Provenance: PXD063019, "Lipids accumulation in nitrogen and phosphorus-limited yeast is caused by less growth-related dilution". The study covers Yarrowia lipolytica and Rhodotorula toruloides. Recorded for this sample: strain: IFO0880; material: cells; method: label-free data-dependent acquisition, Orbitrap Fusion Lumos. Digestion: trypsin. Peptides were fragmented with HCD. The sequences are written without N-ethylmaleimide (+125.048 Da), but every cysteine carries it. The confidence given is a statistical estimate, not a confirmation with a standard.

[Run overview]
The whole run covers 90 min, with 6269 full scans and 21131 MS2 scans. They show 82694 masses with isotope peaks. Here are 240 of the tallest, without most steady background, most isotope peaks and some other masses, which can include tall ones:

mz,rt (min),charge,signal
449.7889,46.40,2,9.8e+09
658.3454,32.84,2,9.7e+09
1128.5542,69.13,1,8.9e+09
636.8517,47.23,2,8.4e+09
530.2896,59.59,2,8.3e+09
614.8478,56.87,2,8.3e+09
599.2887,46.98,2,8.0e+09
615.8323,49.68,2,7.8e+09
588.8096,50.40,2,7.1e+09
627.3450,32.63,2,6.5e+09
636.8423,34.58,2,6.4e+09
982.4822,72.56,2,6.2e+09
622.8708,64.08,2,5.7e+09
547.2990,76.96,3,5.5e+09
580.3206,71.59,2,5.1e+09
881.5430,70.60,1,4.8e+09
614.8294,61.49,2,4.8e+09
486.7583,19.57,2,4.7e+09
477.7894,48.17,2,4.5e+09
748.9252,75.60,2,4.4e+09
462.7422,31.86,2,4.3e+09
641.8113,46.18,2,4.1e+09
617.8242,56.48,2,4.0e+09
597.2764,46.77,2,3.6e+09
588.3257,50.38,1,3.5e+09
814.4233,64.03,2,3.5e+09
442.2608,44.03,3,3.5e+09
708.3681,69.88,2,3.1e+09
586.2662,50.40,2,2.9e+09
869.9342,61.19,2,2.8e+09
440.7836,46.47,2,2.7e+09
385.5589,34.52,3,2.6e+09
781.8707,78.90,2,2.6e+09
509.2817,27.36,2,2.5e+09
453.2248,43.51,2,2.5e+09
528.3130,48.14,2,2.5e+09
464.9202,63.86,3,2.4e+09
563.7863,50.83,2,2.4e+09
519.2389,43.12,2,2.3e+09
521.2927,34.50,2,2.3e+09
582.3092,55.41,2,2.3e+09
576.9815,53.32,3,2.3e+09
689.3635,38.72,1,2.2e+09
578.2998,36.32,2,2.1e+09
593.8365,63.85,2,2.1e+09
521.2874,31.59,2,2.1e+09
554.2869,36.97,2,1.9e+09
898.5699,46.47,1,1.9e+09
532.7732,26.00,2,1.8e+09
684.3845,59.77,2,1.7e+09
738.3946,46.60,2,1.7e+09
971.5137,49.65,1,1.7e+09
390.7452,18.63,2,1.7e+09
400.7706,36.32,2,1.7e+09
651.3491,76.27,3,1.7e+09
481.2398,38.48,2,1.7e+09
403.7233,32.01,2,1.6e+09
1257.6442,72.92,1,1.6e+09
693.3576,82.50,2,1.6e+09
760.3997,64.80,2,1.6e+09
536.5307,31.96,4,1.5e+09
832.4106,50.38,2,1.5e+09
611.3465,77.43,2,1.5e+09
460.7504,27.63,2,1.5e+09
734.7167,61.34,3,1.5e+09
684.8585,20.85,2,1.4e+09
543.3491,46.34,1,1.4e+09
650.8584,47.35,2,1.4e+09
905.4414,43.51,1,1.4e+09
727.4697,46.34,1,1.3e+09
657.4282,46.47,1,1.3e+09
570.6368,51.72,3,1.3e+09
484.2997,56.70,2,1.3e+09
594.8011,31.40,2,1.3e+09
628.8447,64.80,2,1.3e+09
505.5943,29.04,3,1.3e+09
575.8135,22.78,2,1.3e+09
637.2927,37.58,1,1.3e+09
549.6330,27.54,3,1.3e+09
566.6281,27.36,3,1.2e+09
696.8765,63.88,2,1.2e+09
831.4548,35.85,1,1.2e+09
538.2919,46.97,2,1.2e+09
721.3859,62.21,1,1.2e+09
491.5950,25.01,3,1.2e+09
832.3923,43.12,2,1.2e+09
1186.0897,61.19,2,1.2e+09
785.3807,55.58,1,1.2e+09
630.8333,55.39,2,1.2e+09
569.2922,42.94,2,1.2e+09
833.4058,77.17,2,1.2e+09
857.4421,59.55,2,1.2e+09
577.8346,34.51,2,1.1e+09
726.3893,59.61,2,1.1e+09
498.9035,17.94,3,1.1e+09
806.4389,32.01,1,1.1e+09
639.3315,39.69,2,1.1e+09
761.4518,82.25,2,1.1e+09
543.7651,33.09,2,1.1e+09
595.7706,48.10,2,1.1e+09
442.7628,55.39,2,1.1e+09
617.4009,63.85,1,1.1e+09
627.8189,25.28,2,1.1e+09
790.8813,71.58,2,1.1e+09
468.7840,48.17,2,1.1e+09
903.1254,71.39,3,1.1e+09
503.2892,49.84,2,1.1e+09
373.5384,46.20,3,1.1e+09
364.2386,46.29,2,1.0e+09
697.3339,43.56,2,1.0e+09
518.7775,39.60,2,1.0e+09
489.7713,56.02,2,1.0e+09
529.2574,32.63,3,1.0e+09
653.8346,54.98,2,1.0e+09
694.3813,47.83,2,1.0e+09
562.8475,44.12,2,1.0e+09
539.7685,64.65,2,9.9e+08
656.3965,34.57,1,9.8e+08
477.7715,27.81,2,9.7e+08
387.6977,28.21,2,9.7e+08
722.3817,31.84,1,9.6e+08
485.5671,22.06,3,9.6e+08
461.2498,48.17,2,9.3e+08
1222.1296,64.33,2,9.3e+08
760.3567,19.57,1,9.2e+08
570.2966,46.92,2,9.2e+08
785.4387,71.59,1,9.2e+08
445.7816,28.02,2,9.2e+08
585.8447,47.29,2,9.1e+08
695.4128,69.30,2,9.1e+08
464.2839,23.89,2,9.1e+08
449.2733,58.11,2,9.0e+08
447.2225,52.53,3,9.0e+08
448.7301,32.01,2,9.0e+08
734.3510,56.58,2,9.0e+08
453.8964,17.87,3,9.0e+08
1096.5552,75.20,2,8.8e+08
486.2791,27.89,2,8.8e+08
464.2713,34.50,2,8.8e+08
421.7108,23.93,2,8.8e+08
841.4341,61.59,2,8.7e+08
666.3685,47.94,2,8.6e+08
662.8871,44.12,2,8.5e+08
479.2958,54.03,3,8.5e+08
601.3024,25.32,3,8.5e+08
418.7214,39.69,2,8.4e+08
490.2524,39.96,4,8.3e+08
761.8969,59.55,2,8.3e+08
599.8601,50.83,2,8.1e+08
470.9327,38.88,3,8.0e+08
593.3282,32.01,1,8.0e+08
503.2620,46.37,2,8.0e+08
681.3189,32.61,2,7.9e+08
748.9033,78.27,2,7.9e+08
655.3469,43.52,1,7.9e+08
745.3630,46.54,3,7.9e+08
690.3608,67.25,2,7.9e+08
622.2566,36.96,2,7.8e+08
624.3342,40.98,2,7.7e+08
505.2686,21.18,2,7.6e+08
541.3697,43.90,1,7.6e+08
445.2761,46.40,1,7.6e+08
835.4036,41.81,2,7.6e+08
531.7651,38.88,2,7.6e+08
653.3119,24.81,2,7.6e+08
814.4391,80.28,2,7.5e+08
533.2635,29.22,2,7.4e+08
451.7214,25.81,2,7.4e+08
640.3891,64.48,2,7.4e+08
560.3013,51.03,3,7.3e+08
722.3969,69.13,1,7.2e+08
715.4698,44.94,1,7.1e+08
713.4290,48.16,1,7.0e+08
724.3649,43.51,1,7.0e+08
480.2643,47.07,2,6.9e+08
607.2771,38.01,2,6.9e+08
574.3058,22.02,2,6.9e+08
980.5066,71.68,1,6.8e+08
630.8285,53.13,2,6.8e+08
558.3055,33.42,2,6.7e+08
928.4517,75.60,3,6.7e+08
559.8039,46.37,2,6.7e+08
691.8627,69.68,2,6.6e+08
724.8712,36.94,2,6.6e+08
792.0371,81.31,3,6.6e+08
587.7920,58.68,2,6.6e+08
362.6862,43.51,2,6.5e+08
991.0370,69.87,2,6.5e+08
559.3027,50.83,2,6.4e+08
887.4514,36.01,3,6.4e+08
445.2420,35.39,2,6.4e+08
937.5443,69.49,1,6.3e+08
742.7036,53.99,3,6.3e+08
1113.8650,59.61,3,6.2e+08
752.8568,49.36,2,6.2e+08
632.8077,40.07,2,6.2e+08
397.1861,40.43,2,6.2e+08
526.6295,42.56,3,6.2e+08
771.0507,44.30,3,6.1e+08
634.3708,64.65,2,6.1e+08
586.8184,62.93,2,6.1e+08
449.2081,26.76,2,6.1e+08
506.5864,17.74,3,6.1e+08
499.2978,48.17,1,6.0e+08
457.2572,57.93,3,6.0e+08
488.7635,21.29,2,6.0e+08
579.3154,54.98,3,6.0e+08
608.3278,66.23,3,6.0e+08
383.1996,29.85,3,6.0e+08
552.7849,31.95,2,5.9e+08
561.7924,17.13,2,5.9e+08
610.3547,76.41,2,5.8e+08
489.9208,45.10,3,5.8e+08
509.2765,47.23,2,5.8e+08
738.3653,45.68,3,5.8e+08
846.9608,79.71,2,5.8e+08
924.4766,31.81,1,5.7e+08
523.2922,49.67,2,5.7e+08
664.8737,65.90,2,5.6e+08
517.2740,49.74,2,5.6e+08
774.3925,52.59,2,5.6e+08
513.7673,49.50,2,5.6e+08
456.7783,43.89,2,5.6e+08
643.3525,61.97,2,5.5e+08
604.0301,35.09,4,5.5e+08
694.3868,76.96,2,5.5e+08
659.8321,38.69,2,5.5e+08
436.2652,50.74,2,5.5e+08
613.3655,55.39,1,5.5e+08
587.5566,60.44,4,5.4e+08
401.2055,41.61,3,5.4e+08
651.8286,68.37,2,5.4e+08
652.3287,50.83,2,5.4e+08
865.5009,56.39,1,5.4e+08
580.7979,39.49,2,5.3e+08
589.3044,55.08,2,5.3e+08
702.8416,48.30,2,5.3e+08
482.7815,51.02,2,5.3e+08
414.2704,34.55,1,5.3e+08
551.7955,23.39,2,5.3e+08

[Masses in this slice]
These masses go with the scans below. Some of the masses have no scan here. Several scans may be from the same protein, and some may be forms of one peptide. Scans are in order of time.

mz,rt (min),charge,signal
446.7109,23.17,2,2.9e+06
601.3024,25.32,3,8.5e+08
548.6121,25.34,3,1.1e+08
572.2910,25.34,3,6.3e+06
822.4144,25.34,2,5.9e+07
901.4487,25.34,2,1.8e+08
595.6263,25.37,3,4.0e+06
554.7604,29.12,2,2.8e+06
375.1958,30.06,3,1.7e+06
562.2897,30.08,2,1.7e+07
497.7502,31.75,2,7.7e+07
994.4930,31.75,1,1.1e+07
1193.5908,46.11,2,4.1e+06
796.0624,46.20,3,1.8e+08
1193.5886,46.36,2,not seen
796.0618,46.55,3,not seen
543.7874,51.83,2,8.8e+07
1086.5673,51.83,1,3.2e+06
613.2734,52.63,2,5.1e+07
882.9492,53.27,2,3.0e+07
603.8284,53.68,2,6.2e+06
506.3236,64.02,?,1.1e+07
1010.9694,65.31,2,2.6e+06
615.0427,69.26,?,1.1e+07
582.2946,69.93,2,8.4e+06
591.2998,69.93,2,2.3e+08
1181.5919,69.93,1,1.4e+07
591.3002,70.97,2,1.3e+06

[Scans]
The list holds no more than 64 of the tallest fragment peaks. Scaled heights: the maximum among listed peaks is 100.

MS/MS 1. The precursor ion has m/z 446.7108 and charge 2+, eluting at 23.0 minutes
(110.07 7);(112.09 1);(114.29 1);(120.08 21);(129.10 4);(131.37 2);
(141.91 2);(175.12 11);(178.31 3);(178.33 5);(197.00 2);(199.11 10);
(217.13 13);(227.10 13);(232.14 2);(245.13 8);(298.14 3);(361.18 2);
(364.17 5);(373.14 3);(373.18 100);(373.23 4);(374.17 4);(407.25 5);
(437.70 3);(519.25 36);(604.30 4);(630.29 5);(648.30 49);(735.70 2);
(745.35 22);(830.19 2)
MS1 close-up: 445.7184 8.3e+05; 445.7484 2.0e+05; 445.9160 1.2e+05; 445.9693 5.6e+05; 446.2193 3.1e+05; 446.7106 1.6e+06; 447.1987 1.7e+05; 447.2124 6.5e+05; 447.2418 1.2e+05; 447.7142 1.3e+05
Plausible peptides: {"FPEASADR": "80%"}
Fragment ions: 175.12 y1 | 361.18 y3 | 519.25 y5 | 648.30 y6 | 745.35 y7 | 373.18 y7^2 | 245.13 b2 | 374.17 b3 | 630.29 y6-H2O | 364.17 y7-H2O^2 | 217.13 a2 | 437.70 p-H2O^2 | 199.11 int. PE-CO | 227.10 int. PE | 298.14 int. PEA | 112.09 immonium R-NH3 | 120.08 immonium F

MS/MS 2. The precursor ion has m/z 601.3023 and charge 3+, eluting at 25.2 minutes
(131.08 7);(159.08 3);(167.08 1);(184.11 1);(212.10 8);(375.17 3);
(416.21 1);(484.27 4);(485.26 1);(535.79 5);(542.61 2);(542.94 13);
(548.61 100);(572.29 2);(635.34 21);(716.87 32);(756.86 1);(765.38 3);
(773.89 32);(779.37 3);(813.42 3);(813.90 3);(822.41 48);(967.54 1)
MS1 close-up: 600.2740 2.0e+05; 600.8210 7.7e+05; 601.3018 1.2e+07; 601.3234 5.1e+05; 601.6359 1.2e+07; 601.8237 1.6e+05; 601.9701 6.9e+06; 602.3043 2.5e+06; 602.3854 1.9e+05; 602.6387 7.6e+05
Plausible peptides: {"SAPNYAQTRPENVQAR": "90%"}
Fragment ions: 813.42 y7 | 485.26 y8^2 | 535.79 y9^2 | 635.34 y11^2 | 716.87 y12^2 | 773.89 y13^2 | 822.41 y14^2 | 548.61 y14^3 | 572.29 y15^3 | 159.08 b2 | 765.38 y13-NH3^2 | 813.90 y14-NH3^2 | 131.08 a2 | 184.11 int. PN-CO | 212.10 int. PN | 375.17 int. PNY

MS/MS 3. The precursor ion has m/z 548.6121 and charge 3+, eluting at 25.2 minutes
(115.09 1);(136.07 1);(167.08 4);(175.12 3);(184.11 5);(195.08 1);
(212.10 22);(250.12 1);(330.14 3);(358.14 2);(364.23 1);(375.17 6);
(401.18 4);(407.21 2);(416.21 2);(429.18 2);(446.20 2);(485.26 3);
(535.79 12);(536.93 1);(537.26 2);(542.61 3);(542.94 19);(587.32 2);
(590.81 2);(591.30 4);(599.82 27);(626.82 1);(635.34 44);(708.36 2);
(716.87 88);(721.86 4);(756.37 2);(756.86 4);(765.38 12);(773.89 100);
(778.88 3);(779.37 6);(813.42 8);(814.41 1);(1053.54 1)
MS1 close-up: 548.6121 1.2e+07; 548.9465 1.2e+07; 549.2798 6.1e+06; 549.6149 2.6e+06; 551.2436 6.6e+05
Relative to scan 2, the neutral mass is about 158.07 Da lighter. The two peak together, so the shorter may have broken off the longer in the ion source. The peaks in common include that scan's y7, y8^2, y9^2, y11^2, y12^2 and y13^2.
Plausible peptides: {"PNYAQTRPENVQAR": "99%"}
Fragment ions: 175.12 y1 | 587.32 y5 | 813.42 y7 | 407.21 y7^2 | 485.26 y8^2 | 535.79 y9^2 | 599.82 y10^2 | 635.34 y11^2 | 716.87 y12^2 | 773.89 y13^2 | 212.10 b2 | 375.17 b3 | 446.20 b4 | 416.21 b7^2 | 1053.54 y9-NH3 | 590.81 y10-H2O^2 | 591.30 y10-NH3^2 | 626.82 y11-NH3^2 | 708.36 y12-NH3^2 | 765.38 y13-NH3^2 | 195.08 b2-NH3 | 358.14 b3-NH3 | 429.18 b4-NH3 | 184.11 a2 | 542.61 p-H2O^3 | 542.94 p-NH3^3 | 136.07 immonium Y

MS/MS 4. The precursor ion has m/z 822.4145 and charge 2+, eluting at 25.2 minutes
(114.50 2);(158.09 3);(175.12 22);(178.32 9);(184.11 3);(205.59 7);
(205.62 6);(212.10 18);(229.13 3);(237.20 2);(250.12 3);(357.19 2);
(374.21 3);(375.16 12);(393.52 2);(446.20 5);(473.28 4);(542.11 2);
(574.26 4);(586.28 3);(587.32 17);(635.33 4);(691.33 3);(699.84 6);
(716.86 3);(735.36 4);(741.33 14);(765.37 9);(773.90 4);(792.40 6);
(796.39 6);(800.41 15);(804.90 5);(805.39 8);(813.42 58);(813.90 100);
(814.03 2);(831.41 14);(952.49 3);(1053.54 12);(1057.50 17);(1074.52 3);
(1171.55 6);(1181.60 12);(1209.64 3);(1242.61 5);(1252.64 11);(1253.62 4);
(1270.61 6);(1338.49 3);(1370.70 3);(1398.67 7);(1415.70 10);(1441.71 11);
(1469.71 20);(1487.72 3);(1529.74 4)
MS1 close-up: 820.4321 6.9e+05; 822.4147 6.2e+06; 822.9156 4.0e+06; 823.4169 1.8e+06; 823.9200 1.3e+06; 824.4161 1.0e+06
The same neutral mass as scan 3, at another charge and at about the same time. Recurring here: scan 3's b2, b3, b4, y1, y5, y7, y11^2 and y12^2.
Plausible peptides: {"PNYAQTRPENVQAR": "99%"}
Fragment ions: 175.12 y1 | 374.21 y3 | 473.28 y4 | 587.32 y5 | 813.42 y7 | 635.33 y11^2 | 716.86 y12^2 | 212.10 b2 | 375.16 b3 | 446.20 b4 | 574.26 b5 | 831.41 b7 | 1057.50 b9 | 1171.55 b10 | 586.28 b10^2 | 1270.61 b11 | 1398.67 b12 | 699.84 b12^2 | 1469.71 b13 | 735.36 b13^2 | 158.09 y1-NH3 | 229.13 y2-NH3 | 357.19 y3-NH3 | 796.39 y7-NH3 | 952.49 y8-NH3 | 1053.54 y9-NH3 | 1181.60 y10-NH3 | 1252.64 y11-NH3 | 1415.70 y12-NH3 | 1529.74 y13-NH3 | 765.37 y13-NH3^2 | 691.33 b12-NH3^2 | 184.11 a2 | 1242.61 a11 | 1441.71 a13 | 813.90 p-NH3^2

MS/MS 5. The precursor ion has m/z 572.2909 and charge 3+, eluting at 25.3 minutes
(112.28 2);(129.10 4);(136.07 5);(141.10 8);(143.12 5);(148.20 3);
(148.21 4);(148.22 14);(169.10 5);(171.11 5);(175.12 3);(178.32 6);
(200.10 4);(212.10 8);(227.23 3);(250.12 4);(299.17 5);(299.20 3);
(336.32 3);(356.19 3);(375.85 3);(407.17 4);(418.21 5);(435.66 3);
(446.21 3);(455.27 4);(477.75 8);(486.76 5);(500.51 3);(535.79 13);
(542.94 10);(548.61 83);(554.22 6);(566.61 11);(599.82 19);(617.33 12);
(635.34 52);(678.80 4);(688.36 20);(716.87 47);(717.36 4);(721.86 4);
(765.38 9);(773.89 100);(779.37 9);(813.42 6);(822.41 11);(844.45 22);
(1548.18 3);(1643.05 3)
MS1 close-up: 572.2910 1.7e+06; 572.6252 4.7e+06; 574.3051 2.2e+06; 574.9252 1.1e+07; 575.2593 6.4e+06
Relative to scan 3, this peptide measures about 71.04 Da heavier. The two peak together, so the shorter may have broken off the longer in the ion source. Shared peaks include that scan's y1, y7, y9^2, y10^2, y11^2, y12^2 and y13^2. Shifted by that mass: that scan's b3 to 446.21 (b4 here).
Plausible peptides: {"APNYAQTRPENVQAR": "99%"}
Fragment ions: 175.12 y1 | 813.42 y7 | 535.79 y9^2 | 599.82 y10^2 | 635.34 y11^2 | 716.87 y12^2 | 773.89 y13^2 | 822.41 y14^2 | 548.61 y14^3 | 169.10 b2 | 446.21 b4 | 765.38 y13-NH3^2 | 141.10 a2 | 418.21 a4 | 566.61 p-NH3^3 | 200.10 int. AQ | 212.10 int. PN | 299.17 int. VQA | 136.07 immonium Y

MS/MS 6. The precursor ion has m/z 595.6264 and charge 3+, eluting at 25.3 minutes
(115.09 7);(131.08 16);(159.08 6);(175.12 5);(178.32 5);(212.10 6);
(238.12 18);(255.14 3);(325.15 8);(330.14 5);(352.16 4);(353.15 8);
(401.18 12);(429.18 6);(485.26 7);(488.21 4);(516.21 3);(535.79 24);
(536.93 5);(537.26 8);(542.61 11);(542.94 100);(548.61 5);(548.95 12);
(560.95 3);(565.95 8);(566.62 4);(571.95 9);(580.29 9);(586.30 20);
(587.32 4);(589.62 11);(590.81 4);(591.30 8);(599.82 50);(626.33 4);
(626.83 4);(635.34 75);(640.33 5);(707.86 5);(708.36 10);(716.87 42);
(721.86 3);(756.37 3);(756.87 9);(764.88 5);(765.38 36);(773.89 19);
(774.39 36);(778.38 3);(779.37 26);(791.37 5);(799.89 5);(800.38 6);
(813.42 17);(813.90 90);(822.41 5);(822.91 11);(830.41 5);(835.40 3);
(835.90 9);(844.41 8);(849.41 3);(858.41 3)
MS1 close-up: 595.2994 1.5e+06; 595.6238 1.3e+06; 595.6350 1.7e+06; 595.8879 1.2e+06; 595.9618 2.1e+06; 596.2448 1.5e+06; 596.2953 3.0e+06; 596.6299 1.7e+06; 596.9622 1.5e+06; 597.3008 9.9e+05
Against scan 2, this peptide measures about 17.03 Da lighter. The peaks in common include that scan's b2, y7, y8^2, y9^2, y11^2 and y12^2. Shifted by that mass, divided by the ion's charge: that scan's y13^2 to 765.38, y14^2 to 813.90, y14^3 to 542.94, y15^3 to 566.62.
Plausible peptides: {"SAPN[Ammonia-loss]YAQTRPENVQAR": "75%"}
Fragment ions: 175.12 y1 | 587.32 y5 | 813.42 y7 | 485.26 y8^2 | 535.79 y9^2 | 599.82 y10^2 | 635.34 y11^2 | 716.87 y12^2 | 765.38 y13^2 | 813.90 y14^2 | 542.94 y14^3 | 566.62 y15^3 | 159.08 b2 | 353.15 b4 | 516.21 b5 | 590.81 y10-H2O^2 | 591.30 y10-NH3^2 | 626.33 y11-H2O^2 | 626.83 y11-NH3^2 | 707.86 y12-H2O^2 | 708.36 y12-NH3^2 | 756.37 y13-H2O^2 | 756.87 y13-NH3^2 | 238.12 b3-H2O | 131.08 a2 | 325.15 a4 | 488.21 a5 | 589.62 p-H2O^3 | 429.18 int. APN[Ammonia-loss]Y

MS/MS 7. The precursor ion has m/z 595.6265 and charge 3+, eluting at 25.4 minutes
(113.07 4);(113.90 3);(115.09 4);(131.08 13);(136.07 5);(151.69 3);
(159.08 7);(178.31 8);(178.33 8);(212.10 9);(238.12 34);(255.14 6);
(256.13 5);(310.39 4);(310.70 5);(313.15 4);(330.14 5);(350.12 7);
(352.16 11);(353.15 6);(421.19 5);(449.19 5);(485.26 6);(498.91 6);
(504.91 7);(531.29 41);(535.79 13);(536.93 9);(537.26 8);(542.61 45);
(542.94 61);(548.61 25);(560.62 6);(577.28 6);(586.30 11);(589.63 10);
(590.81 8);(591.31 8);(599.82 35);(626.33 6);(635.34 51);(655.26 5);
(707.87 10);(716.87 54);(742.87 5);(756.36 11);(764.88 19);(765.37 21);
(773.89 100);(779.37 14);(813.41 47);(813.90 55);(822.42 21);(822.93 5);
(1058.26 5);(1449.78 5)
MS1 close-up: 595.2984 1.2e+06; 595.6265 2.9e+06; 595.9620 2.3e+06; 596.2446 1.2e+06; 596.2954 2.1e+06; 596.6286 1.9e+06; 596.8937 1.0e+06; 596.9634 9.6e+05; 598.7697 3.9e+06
Against scan 2, the neutral mass is about 17.03 Da lighter. The peaks in common include scan 2's b2, y7, y8^2, y9^2, y11^2 and y12^2. Shifted by that mass, divided by the ion's charge: that scan's y13^2 to 765.37, y14^2 to 813.90, y14^3 to 542.94.
Plausible peptides: {"SAPN[Ammonia-loss]YAQTRPENVQAR": "75%"}
Fragment ions: 813.41 y7 | 485.26 y8^2 | 535.79 y9^2 | 599.82 y10^2 | 635.34 y11^2 | 716.87 y12^2 | 765.37 y13^2 | 813.90 y14^2 | 542.94 y14^3 | 159.08 b2 | 256.13 b3 | 353.15 b4 | 590.81 y10-H2O^2 | 591.31 y10-NH3^2 | 626.33 y11-H2O^2 | 707.87 y12-H2O^2 | 756.36 y13-H2O^2 | 238.12 b3-H2O | 131.08 a2 | 589.63 p-H2O^3 | 136.07 immonium Y

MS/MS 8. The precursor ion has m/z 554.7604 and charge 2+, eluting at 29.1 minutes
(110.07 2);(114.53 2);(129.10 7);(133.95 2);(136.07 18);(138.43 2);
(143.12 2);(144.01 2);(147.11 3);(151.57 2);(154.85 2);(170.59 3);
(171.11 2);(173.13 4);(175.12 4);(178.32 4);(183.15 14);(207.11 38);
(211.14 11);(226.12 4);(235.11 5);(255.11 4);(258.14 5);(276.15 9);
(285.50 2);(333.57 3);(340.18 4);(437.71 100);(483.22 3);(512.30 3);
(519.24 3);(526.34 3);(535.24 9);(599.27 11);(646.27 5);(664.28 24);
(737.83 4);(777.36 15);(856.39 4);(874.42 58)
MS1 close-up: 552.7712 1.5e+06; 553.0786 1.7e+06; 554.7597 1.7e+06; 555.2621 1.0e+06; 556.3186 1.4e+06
Plausible peptides: {"AYPLEGSDEK": "99%"}
Fragment ions: 147.11 y1 | 276.15 y2 | 535.24 y5 | 664.28 y6 | 777.36 y7 | 874.42 y8 | 437.71 y8^2 | 519.24 y9^2 | 235.11 b2 | 129.10 y1-H2O | 258.14 y2-H2O | 646.27 y6-H2O | 207.11 a2 | 183.15 int. PL-CO | 211.14 int. PL | 340.18 int. PLE | 599.27 int. PLEGSD | 136.07 immonium Y

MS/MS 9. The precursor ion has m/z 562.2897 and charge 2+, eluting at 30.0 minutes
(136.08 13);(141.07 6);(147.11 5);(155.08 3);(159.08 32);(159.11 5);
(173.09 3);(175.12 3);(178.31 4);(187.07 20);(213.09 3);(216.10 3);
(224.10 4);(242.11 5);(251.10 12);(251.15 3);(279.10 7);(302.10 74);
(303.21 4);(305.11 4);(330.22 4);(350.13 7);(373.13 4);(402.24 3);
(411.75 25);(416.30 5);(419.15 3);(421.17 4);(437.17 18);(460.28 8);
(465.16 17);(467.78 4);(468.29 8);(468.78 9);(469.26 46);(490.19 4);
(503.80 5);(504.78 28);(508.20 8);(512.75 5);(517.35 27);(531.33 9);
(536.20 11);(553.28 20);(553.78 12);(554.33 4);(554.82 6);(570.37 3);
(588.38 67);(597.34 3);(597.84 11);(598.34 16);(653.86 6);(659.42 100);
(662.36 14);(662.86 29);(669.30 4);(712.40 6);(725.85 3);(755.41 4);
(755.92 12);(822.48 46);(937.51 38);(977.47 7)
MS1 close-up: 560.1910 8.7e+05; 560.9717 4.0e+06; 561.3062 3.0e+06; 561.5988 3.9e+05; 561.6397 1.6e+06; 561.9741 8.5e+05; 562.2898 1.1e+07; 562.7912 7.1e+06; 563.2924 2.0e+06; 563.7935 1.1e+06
Plausible peptides: {"N[Deamidated]ADYAATLRK": "99%"}
Fragment ions: 147.11 y1 | 303.21 y2 | 416.30 y3 | 517.35 y4 | 588.38 y5 | 659.42 y6 | 330.22 y6^2 | 822.48 y7 | 411.75 y7^2 | 937.51 y8 | 469.26 y8^2 | 504.78 y9^2 | 187.07 b2 | 302.10 b3 | 465.16 b4 | 536.20 b5 | 977.47 b9 | 570.37 y5-H2O | 159.08 a2 | 437.17 a4 | 508.20 a5 | 553.28 p-H2O^2 | 553.78 p-NH3^2 | 155.08 int. AT-H2O | 173.09 int. AT | 251.10 int. DY-CO | 279.10 int. DY | 350.13 int. ADY | 421.17 int. ADYA | 136.08 immonium Y

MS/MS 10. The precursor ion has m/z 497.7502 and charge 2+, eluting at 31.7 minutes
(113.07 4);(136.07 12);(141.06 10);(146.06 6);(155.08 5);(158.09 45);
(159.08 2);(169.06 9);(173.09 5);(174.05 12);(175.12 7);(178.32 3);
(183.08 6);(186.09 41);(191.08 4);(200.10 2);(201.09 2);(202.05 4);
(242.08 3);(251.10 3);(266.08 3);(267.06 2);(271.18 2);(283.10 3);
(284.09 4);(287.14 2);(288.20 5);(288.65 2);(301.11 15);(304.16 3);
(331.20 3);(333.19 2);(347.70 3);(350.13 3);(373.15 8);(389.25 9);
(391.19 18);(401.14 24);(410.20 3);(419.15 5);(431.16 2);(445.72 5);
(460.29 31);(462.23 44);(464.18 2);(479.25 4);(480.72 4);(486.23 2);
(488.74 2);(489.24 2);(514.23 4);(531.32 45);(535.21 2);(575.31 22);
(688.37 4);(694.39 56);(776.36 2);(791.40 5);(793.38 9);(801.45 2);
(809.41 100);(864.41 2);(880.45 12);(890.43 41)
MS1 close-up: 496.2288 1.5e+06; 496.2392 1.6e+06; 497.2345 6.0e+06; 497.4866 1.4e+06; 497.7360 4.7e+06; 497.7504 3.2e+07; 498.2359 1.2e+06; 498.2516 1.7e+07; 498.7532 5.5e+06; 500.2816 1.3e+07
Plausible peptides: {"NADYAATLR": "99%"}
Fragment ions: 175.12 y1 | 288.20 y2 | 389.25 y3 | 460.29 y4 | 531.32 y5 | 694.39 y6 | 347.70 y6^2 | 809.41 y7 | 880.45 y8 | 186.09 b2 | 301.11 b3 | 464.18 b4 | 535.21 b5 | 271.18 y2-NH3 | 791.40 y7-H2O | 169.06 b2-NH3 | 283.10 b3-H2O | 284.09 b3-NH3 | 158.09 a2 | 488.74 p-H2O^2 | 489.24 p-NH3^2 | 155.08 int. AT-H2O | 173.09 int. AT | 350.13 int. ADY | 136.07 immonium Y

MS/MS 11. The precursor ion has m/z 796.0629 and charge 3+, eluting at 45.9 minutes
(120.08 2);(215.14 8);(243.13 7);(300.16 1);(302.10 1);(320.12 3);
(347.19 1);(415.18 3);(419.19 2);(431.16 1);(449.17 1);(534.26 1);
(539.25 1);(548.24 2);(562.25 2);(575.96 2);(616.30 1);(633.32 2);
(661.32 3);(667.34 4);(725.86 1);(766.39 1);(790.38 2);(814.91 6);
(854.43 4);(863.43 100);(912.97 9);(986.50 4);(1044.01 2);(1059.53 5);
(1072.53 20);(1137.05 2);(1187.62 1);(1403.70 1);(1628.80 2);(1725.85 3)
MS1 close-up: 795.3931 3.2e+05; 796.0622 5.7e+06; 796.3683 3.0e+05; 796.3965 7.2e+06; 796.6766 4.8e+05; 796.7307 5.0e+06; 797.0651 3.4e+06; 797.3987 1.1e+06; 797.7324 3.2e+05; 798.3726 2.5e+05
Plausible peptides: {"LEGDFVPPQSEKPTGQESLAEK": "99%"}
Fragment ions: 347.19 y3 | 1059.53 y10 | 1187.62 y11 | 1403.70 y13 | 766.39 y14^2 | 1628.80 y15 | 814.91 y15^2 | 1725.85 y16 | 863.43 y16^2 | 912.97 y17^2 | 986.50 y18^2 | 1044.01 y19^2 | 1072.53 y20^2 | 1137.05 y21^2 | 243.13 b2 | 300.16 b3 | 415.18 b4 | 562.25 b5 | 661.32 b6 | 854.43 y16-H2O^2 | 215.14 a2 | 534.26 a5 | 633.32 a6 | 790.38 p-NH3^3 | 302.10 int. EGD | 320.12 int. GDF | 419.19 int. GDFV | 449.17 int. EGDF | 539.25 int. PPQSE | 667.34 int. PPQSEK | 120.08 immonium F

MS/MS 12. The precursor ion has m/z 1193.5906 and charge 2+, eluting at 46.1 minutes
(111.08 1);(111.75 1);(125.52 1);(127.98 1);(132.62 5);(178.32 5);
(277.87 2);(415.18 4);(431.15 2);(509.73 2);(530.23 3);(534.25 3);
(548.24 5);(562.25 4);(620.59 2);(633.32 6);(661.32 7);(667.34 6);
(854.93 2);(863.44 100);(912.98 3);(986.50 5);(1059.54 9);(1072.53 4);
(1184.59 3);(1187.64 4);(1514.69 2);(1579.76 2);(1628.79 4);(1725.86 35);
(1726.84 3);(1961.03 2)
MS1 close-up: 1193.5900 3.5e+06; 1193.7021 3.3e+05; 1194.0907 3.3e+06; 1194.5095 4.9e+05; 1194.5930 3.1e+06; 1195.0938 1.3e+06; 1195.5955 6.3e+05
Same neutral mass as scan 11, in a different charge state and at about the same time. Shared peaks include scan 11's y10, y11, y15, y16, y16^2, y17^2, y18^2 and y20^2.
Plausible peptides: {"LEGDFVPPQSEKPTGQESLAEK": "90%"}
Fragment ions: 1059.54 y10 | 1187.64 y11 | 1628.79 y15 | 1725.86 y16 | 863.44 y16^2 | 912.98 y17^2 | 986.50 y18^2 | 1072.53 y20^2 | 415.18 b4 | 562.25 b5 | 661.32 b6 | 854.93 y16-NH3^2 | 534.25 a5 | 633.32 a6 | 1184.59 p-H2O^2 | 667.34 int. PPQSEK

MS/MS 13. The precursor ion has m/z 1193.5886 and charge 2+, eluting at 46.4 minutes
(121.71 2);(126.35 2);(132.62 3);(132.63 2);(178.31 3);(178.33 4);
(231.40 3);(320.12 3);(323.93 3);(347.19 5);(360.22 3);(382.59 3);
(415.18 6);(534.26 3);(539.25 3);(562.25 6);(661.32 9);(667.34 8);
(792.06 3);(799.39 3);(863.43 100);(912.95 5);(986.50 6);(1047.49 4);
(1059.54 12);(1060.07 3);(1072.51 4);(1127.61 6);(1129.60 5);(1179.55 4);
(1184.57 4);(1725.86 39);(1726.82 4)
The same precursor as scan 12 and at about the same time. Shared peaks include that scan's b4, b5, b6, y10, y16, y16^2 and y18^2.
Plausible peptides: {"LEGDFVPPQSEKPTGQESLAEK": "90%"}
Fragment ions: 347.19 y3 | 1059.54 y10 | 1725.86 y16 | 863.43 y16^2 | 986.50 y18^2 | 415.18 b4 | 562.25 b5 | 661.32 b6 | 1047.49 b20-NH3^2 | 534.26 a5 | 320.12 int. GDF | 667.34 int. PPQSEK

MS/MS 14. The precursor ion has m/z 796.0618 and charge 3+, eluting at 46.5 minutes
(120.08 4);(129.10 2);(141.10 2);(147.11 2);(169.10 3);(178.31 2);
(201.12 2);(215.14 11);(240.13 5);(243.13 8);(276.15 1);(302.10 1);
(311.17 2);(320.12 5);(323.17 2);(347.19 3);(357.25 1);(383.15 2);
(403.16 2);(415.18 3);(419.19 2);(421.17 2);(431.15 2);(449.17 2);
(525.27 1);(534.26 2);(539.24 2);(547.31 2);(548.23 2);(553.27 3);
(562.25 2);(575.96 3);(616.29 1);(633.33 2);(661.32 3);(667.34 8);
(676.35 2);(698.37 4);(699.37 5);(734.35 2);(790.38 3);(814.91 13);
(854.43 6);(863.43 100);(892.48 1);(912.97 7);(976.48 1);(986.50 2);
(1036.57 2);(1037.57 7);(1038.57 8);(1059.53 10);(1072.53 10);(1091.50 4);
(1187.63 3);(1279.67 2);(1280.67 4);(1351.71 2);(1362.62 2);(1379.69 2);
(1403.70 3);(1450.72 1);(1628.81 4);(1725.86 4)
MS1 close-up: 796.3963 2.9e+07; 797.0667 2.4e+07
The same neutral mass as scan 13, at another charge and at about the same time. Recurring here: that scan's b4, b5, b6, y3, y10, y16, y16^2 and y18^2.
Plausible peptides: {"LEGDFVPPQSEKPTGQESLAEK": "99%"}
Fragment ions: 147.11 y1 | 276.15 y2 | 347.19 y3 | 547.31 y5 | 676.35 y6 | 1059.53 y10 | 1187.63 y11 | 1403.70 y13 | 1628.81 y15 | 814.91 y15^2 | 1725.86 y16 | 863.43 y16^2 | 912.97 y17^2 | 986.50 y18^2 | 1072.53 y20^2 | 243.13 b2 | 415.18 b4 | 562.25 b5 | 661.32 b6 | 129.10 y1-H2O | 854.43 y16-H2O^2 | 215.14 a2 | 534.26 a5 | 633.33 a6 | 790.38 p-NH3^3 | 201.12 int. SL | 302.10 int. EGD | 320.12 int. GDF | 323.17 int. PPQ | 419.19 int. GDFV | 449.17 int. EGDF | 539.24 int. PPQSE | 667.34 int. PPQSEK | 120.08 immonium F

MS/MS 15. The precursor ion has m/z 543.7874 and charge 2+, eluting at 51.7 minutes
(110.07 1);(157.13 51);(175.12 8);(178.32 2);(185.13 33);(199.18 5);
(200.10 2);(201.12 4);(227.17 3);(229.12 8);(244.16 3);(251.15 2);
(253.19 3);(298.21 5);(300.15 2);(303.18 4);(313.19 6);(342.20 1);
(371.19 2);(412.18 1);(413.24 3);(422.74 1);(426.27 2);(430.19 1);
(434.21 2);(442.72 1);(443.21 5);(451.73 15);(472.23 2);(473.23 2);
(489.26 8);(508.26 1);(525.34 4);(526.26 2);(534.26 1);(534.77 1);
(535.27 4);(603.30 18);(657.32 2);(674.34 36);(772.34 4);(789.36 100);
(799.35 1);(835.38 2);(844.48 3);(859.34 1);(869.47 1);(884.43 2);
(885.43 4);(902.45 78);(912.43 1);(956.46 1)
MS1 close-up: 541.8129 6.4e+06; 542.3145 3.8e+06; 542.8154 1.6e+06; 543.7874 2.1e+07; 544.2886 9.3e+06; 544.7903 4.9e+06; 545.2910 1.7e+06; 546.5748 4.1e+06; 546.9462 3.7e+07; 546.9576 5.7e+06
Plausible peptides: {"ALIDANWQR": "99%"}
Fragment ions: 175.12 y1 | 303.18 y2 | 489.26 y3 | 603.30 y4 | 674.34 y5 | 789.36 y6 | 902.45 y7 | 451.73 y7^2 | 508.26 y8^2 | 185.13 b2 | 298.21 b3 | 413.24 b4 | 772.34 y6-NH3 | 884.43 y7-H2O | 885.43 y7-NH3 | 442.72 y7-H2O^2 | 443.21 y7-NH3^2 | 157.13 a2 | 535.27 p-NH3^2 | 199.18 int. LI-CO | 201.12 int. ID-CO | 227.17 int. LI | 229.12 int. ID | 300.15 int. IDA | 342.20 int. LID

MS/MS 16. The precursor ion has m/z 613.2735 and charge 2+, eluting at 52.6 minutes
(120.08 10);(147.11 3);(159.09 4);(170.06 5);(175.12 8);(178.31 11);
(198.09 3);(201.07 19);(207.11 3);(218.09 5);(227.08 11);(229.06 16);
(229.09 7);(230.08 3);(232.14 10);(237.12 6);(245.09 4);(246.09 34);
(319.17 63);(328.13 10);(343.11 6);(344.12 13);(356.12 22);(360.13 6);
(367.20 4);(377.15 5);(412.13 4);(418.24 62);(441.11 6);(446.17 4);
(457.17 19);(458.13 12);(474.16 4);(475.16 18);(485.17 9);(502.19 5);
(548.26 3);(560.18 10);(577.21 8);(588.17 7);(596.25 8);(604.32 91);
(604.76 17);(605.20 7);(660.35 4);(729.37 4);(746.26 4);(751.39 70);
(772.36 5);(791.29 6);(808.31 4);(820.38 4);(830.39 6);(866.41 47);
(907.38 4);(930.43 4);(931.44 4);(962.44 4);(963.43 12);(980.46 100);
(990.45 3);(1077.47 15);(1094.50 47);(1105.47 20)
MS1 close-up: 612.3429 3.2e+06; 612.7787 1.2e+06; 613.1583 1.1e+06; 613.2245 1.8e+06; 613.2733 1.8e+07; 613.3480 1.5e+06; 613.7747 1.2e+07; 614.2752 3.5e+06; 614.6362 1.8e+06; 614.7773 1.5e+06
Plausible peptides: {"MNNDFWVSGR": "99%"}
Fragment ions: 175.12 y1 | 232.14 y2 | 319.17 y3 | 418.24 y4 | 604.32 y5 | 751.39 y6 | 866.41 y7 | 980.46 y8 | 1094.50 y9 | 246.09 b2 | 360.13 b3 | 475.16 b4 | 808.31 b6 | 907.38 b7 | 962.44 y8-H2O | 963.43 y8-NH3 | 1077.47 y9-NH3 | 229.06 b2-NH3 | 343.11 b3-NH3 | 458.13 b4-NH3 | 605.20 b5-NH3 | 791.29 b6-NH3 | 218.09 a2 | 604.76 p-NH3^2 | 229.09 int. NN | 230.08 int. ND | 344.12 int. NND | 377.15 int. NDF | 120.08 immonium F | 159.09 immonium W

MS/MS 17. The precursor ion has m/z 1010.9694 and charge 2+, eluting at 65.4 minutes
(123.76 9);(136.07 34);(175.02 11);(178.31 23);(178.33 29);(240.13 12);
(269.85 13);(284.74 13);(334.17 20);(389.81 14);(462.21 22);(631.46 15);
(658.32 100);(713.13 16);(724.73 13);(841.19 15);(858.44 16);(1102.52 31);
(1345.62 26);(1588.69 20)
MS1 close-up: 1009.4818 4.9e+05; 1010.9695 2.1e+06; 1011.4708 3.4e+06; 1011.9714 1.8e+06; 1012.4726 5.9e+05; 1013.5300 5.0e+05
Plausible peptides: {"GLYVGDAENPM[Oxidation]SIPVCSK": "90%"}
Fragment ions: 462.21 y3 | 658.32 y5 | 858.44 y7 | 1102.52 y9 | 1345.62 y11 | 1588.69 y14 | 334.17 b3 | 136.07 immonium Y

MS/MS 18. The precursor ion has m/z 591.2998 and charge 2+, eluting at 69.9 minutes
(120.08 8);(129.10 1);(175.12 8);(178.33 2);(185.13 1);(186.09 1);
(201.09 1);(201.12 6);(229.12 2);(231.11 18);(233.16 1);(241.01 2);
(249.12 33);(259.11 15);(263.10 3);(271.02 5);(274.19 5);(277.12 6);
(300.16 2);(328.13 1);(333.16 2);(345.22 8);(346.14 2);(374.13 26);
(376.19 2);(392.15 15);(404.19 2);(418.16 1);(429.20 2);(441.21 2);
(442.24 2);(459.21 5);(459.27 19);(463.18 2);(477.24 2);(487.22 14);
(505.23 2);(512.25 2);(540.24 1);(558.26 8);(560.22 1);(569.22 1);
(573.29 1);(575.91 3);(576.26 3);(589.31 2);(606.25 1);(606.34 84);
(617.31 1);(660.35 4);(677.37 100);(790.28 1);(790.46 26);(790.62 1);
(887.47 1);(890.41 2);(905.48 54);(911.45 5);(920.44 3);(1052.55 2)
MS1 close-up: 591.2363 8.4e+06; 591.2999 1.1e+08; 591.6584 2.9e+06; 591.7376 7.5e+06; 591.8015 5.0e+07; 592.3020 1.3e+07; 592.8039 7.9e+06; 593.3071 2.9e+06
Plausible peptides: {"EFDLAFNAVR": "99%"}
Fragment ions: 175.12 y1 | 274.19 y2 | 345.22 y3 | 459.27 y4 | 606.34 y5 | 677.37 y6 | 790.46 y7 | 905.48 y8 | 1052.55 y9 | 277.12 b2 | 392.15 b3 | 505.23 b4 | 576.26 b5 | 442.24 y4-NH3 | 589.31 y5-NH3 | 660.35 y6-NH3 | 887.47 y8-H2O | 259.11 b2-H2O | 374.13 b3-H2O | 487.22 b4-H2O | 558.26 b5-H2O | 890.41 b8-H2O | 249.12 a2 | 185.13 int. LA | 201.12 int. DL-CO | 229.12 int. DL | 263.10 int. FD | 300.16 int. DLA | 333.16 int. AFN | 376.19 int. FDL | 404.19 int. AFNA | 120.08 immonium F

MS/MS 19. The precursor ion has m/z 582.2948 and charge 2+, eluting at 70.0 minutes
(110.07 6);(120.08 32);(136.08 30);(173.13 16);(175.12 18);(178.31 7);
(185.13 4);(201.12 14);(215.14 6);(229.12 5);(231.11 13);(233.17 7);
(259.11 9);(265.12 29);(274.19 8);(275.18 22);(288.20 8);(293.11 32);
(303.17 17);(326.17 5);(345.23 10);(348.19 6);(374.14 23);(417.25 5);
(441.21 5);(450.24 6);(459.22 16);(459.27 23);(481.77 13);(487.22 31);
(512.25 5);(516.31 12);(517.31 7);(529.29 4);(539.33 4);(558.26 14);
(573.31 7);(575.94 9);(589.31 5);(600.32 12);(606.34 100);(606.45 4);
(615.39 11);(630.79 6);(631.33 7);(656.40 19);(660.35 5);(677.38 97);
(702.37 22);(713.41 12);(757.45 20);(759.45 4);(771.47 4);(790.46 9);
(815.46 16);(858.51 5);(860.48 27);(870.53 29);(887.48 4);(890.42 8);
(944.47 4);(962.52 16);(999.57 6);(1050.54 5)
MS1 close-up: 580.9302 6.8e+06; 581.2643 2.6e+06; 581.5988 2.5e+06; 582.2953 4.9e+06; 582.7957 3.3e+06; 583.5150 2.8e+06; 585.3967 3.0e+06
Relative to scan 18, this peptide measures about 18.01 Da lighter. Recurring here: that scan's y1, y2, y3, y4, y5, y6 and y7. Shifted by that mass: scan 18's b3 to 374.14, b4 to 487.22, b5 to 558.26, y8 to 887.48.
Plausible peptides: {"EFD[Dehydrated]LAFNAVR": "70%", "E[Dehydrated]FDLAFNAVR": "15%"}
Localization is not certain.
Fragment ions for the first candidate: 175.12 y1 | 274.19 y2 | 345.23 y3 | 459.27 y4 | 606.34 y5 | 677.38 y6 | 790.46 y7 | 887.48 y8 | 374.14 b3 | 487.22 b4 | 558.26 b5 | 890.42 b8 | 589.31 y5-NH3 | 660.35 y6-NH3 | 259.11 b2-H2O | 185.13 int. LA | 120.08 immonium F

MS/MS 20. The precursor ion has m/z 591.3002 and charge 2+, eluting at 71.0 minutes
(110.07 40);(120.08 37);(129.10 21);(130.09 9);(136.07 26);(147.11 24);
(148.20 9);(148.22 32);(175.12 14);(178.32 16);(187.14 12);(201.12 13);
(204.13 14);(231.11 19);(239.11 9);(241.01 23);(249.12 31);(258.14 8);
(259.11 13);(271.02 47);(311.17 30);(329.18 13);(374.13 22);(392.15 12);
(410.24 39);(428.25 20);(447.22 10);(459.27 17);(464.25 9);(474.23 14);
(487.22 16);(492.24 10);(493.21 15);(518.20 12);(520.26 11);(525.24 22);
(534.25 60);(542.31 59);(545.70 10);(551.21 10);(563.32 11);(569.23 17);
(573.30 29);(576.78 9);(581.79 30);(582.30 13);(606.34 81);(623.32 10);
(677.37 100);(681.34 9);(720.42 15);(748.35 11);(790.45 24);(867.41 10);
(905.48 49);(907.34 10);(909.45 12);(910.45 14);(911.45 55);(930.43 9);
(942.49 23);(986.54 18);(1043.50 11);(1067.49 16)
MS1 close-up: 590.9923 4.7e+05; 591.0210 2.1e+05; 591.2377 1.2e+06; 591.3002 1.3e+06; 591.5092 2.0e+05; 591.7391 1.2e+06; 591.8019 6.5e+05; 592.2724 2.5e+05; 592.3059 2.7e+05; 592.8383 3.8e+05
Same precursor as scan 18. The peaks in common include that scan's b3, y1, y4, y5, y6, y7 and y8.
Plausible peptides: {"EFDLAFNAVR": "99%"}
Fragment ions: 175.12 y1 | 459.27 y4 | 606.34 y5 | 677.37 y6 | 790.45 y7 | 905.48 y8 | 392.15 b3 | 259.11 b2-H2O | 374.13 b3-H2O | 487.22 b4-H2O | 249.12 a2 | 582.30 p-H2O^2 | 447.22 int. FDLA | 120.08 immonium F

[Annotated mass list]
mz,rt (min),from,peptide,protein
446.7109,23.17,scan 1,FPEASADR (uncertain),"Valine--tRNA ligase, mitochondrial (A0A2T0A3L0), if the peptide is right"
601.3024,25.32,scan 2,SAPNYAQTRPENVQAR,"Valine--tRNA ligase, mitochondrial (A0A2T0A3L0)"
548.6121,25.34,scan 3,PNYAQTRPENVQAR,"Valine--tRNA ligase, mitochondrial (A0A2T0A3L0)"
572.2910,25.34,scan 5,APNYAQTRPENVQAR,"Valine--tRNA ligase, mitochondrial (A0A2T0A3L0)"
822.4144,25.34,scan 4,PNYAQTRPENVQAR,"Valine--tRNA ligase, mitochondrial (A0A2T0A3L0)"
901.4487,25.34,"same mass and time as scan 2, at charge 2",SAPNYAQTRPENVQAR,"Valine--tRNA ligase, mitochondrial (A0A2T0A3L0)"
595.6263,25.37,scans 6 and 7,SAPN[Ammonia-loss]YAQTRPENVQAR (uncertain),"Valine--tRNA ligase, mitochondrial (A0A2T0A3L0), if the peptide is right"
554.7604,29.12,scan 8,AYPLEGSDEK,"Valine--tRNA ligase, mitochondrial (A0A2T0A3L0)"
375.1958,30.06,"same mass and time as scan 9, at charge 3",N[Deamidated]ADYAATLRK,"Valine--tRNA ligase, mitochondrial (A0A2T0A3L0)"
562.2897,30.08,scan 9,N[Deamidated]ADYAATLRK,"Valine--tRNA ligase, mitochondrial (A0A2T0A3L0)"
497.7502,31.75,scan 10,NADYAATLR,"Valine--tRNA ligase, mitochondrial (A0A2T0A3L0)"
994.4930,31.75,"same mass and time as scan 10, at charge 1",NADYAATLR,"Valine--tRNA ligase, mitochondrial (A0A2T0A3L0)"
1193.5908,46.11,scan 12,LEGDFVPPQSEKPTGQESLAEK,"Valine--tRNA ligase, mitochondrial (A0A2T0A3L0)"
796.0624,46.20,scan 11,LEGDFVPPQSEKPTGQESLAEK,"Valine--tRNA ligase, mitochondrial (A0A2T0A3L0)"
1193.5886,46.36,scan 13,LEGDFVPPQSEKPTGQESLAEK,"Valine--tRNA ligase, mitochondrial (A0A2T0A3L0)"
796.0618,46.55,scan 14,LEGDFVPPQSEKPTGQESLAEK,"Valine--tRNA ligase, mitochondrial (A0A2T0A3L0)"
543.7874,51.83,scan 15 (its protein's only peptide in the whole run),ALIDANWQR,BY PROTMAP: gi|647403607|emb|CDR49705.1| RHTO0S30e00650g1_1 [Rhodosporidium toruloides] (A0A0K3CF26) (rests on one peptide)
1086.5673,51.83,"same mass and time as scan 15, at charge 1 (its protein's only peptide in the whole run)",ALIDANWQR,BY PROTMAP: gi|647403607|emb|CDR49705.1| RHTO0S30e00650g1_1 [Rhodosporidium toruloides] (A0A0K3CF26) (rests on one peptide)
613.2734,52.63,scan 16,MNNDFWVSGR,"Valine--tRNA ligase, mitochondrial (A0A2T0A3L0)"
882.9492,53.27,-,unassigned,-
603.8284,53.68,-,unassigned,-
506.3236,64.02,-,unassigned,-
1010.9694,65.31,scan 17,GLYVGDAENPM[Oxidation]SIPVCSK,"Valine--tRNA ligase, mitochondrial (A0A2T0A3L0)"
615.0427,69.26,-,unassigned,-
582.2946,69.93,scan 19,EFD[Dehydrated]LAFNAVR (site uncertain),"Valine--tRNA ligase, mitochondrial (A0A2T0A3L0)"
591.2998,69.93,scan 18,EFDLAFNAVR,"Valine--tRNA ligase, mitochondrial (A0A2T0A3L0)"
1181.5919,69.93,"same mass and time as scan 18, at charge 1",EFDLAFNAVR,"Valine--tRNA ligase, mitochondrial (A0A2T0A3L0)"
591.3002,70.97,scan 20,EFDLAFNAVR,"Valine--tRNA ligase, mitochondrial (A0A2T0A3L0)"

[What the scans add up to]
- Scans 2, 3, 4, 5, 8, 9, 10, 11, 12, 13, 14, 16, 17, 18, 19 and 20: 10 peptides of Valine--tRNA ligase, mitochondrial (AAT19DRAFT_16528, A0A2T0A3L0). These scans cover residues 387-396, 516-533, 614-623, 827-848, 971-980, 1003-1012 and 1087-1102 of its 1129 residues. Scans 1, 6 and 7 may belong here too.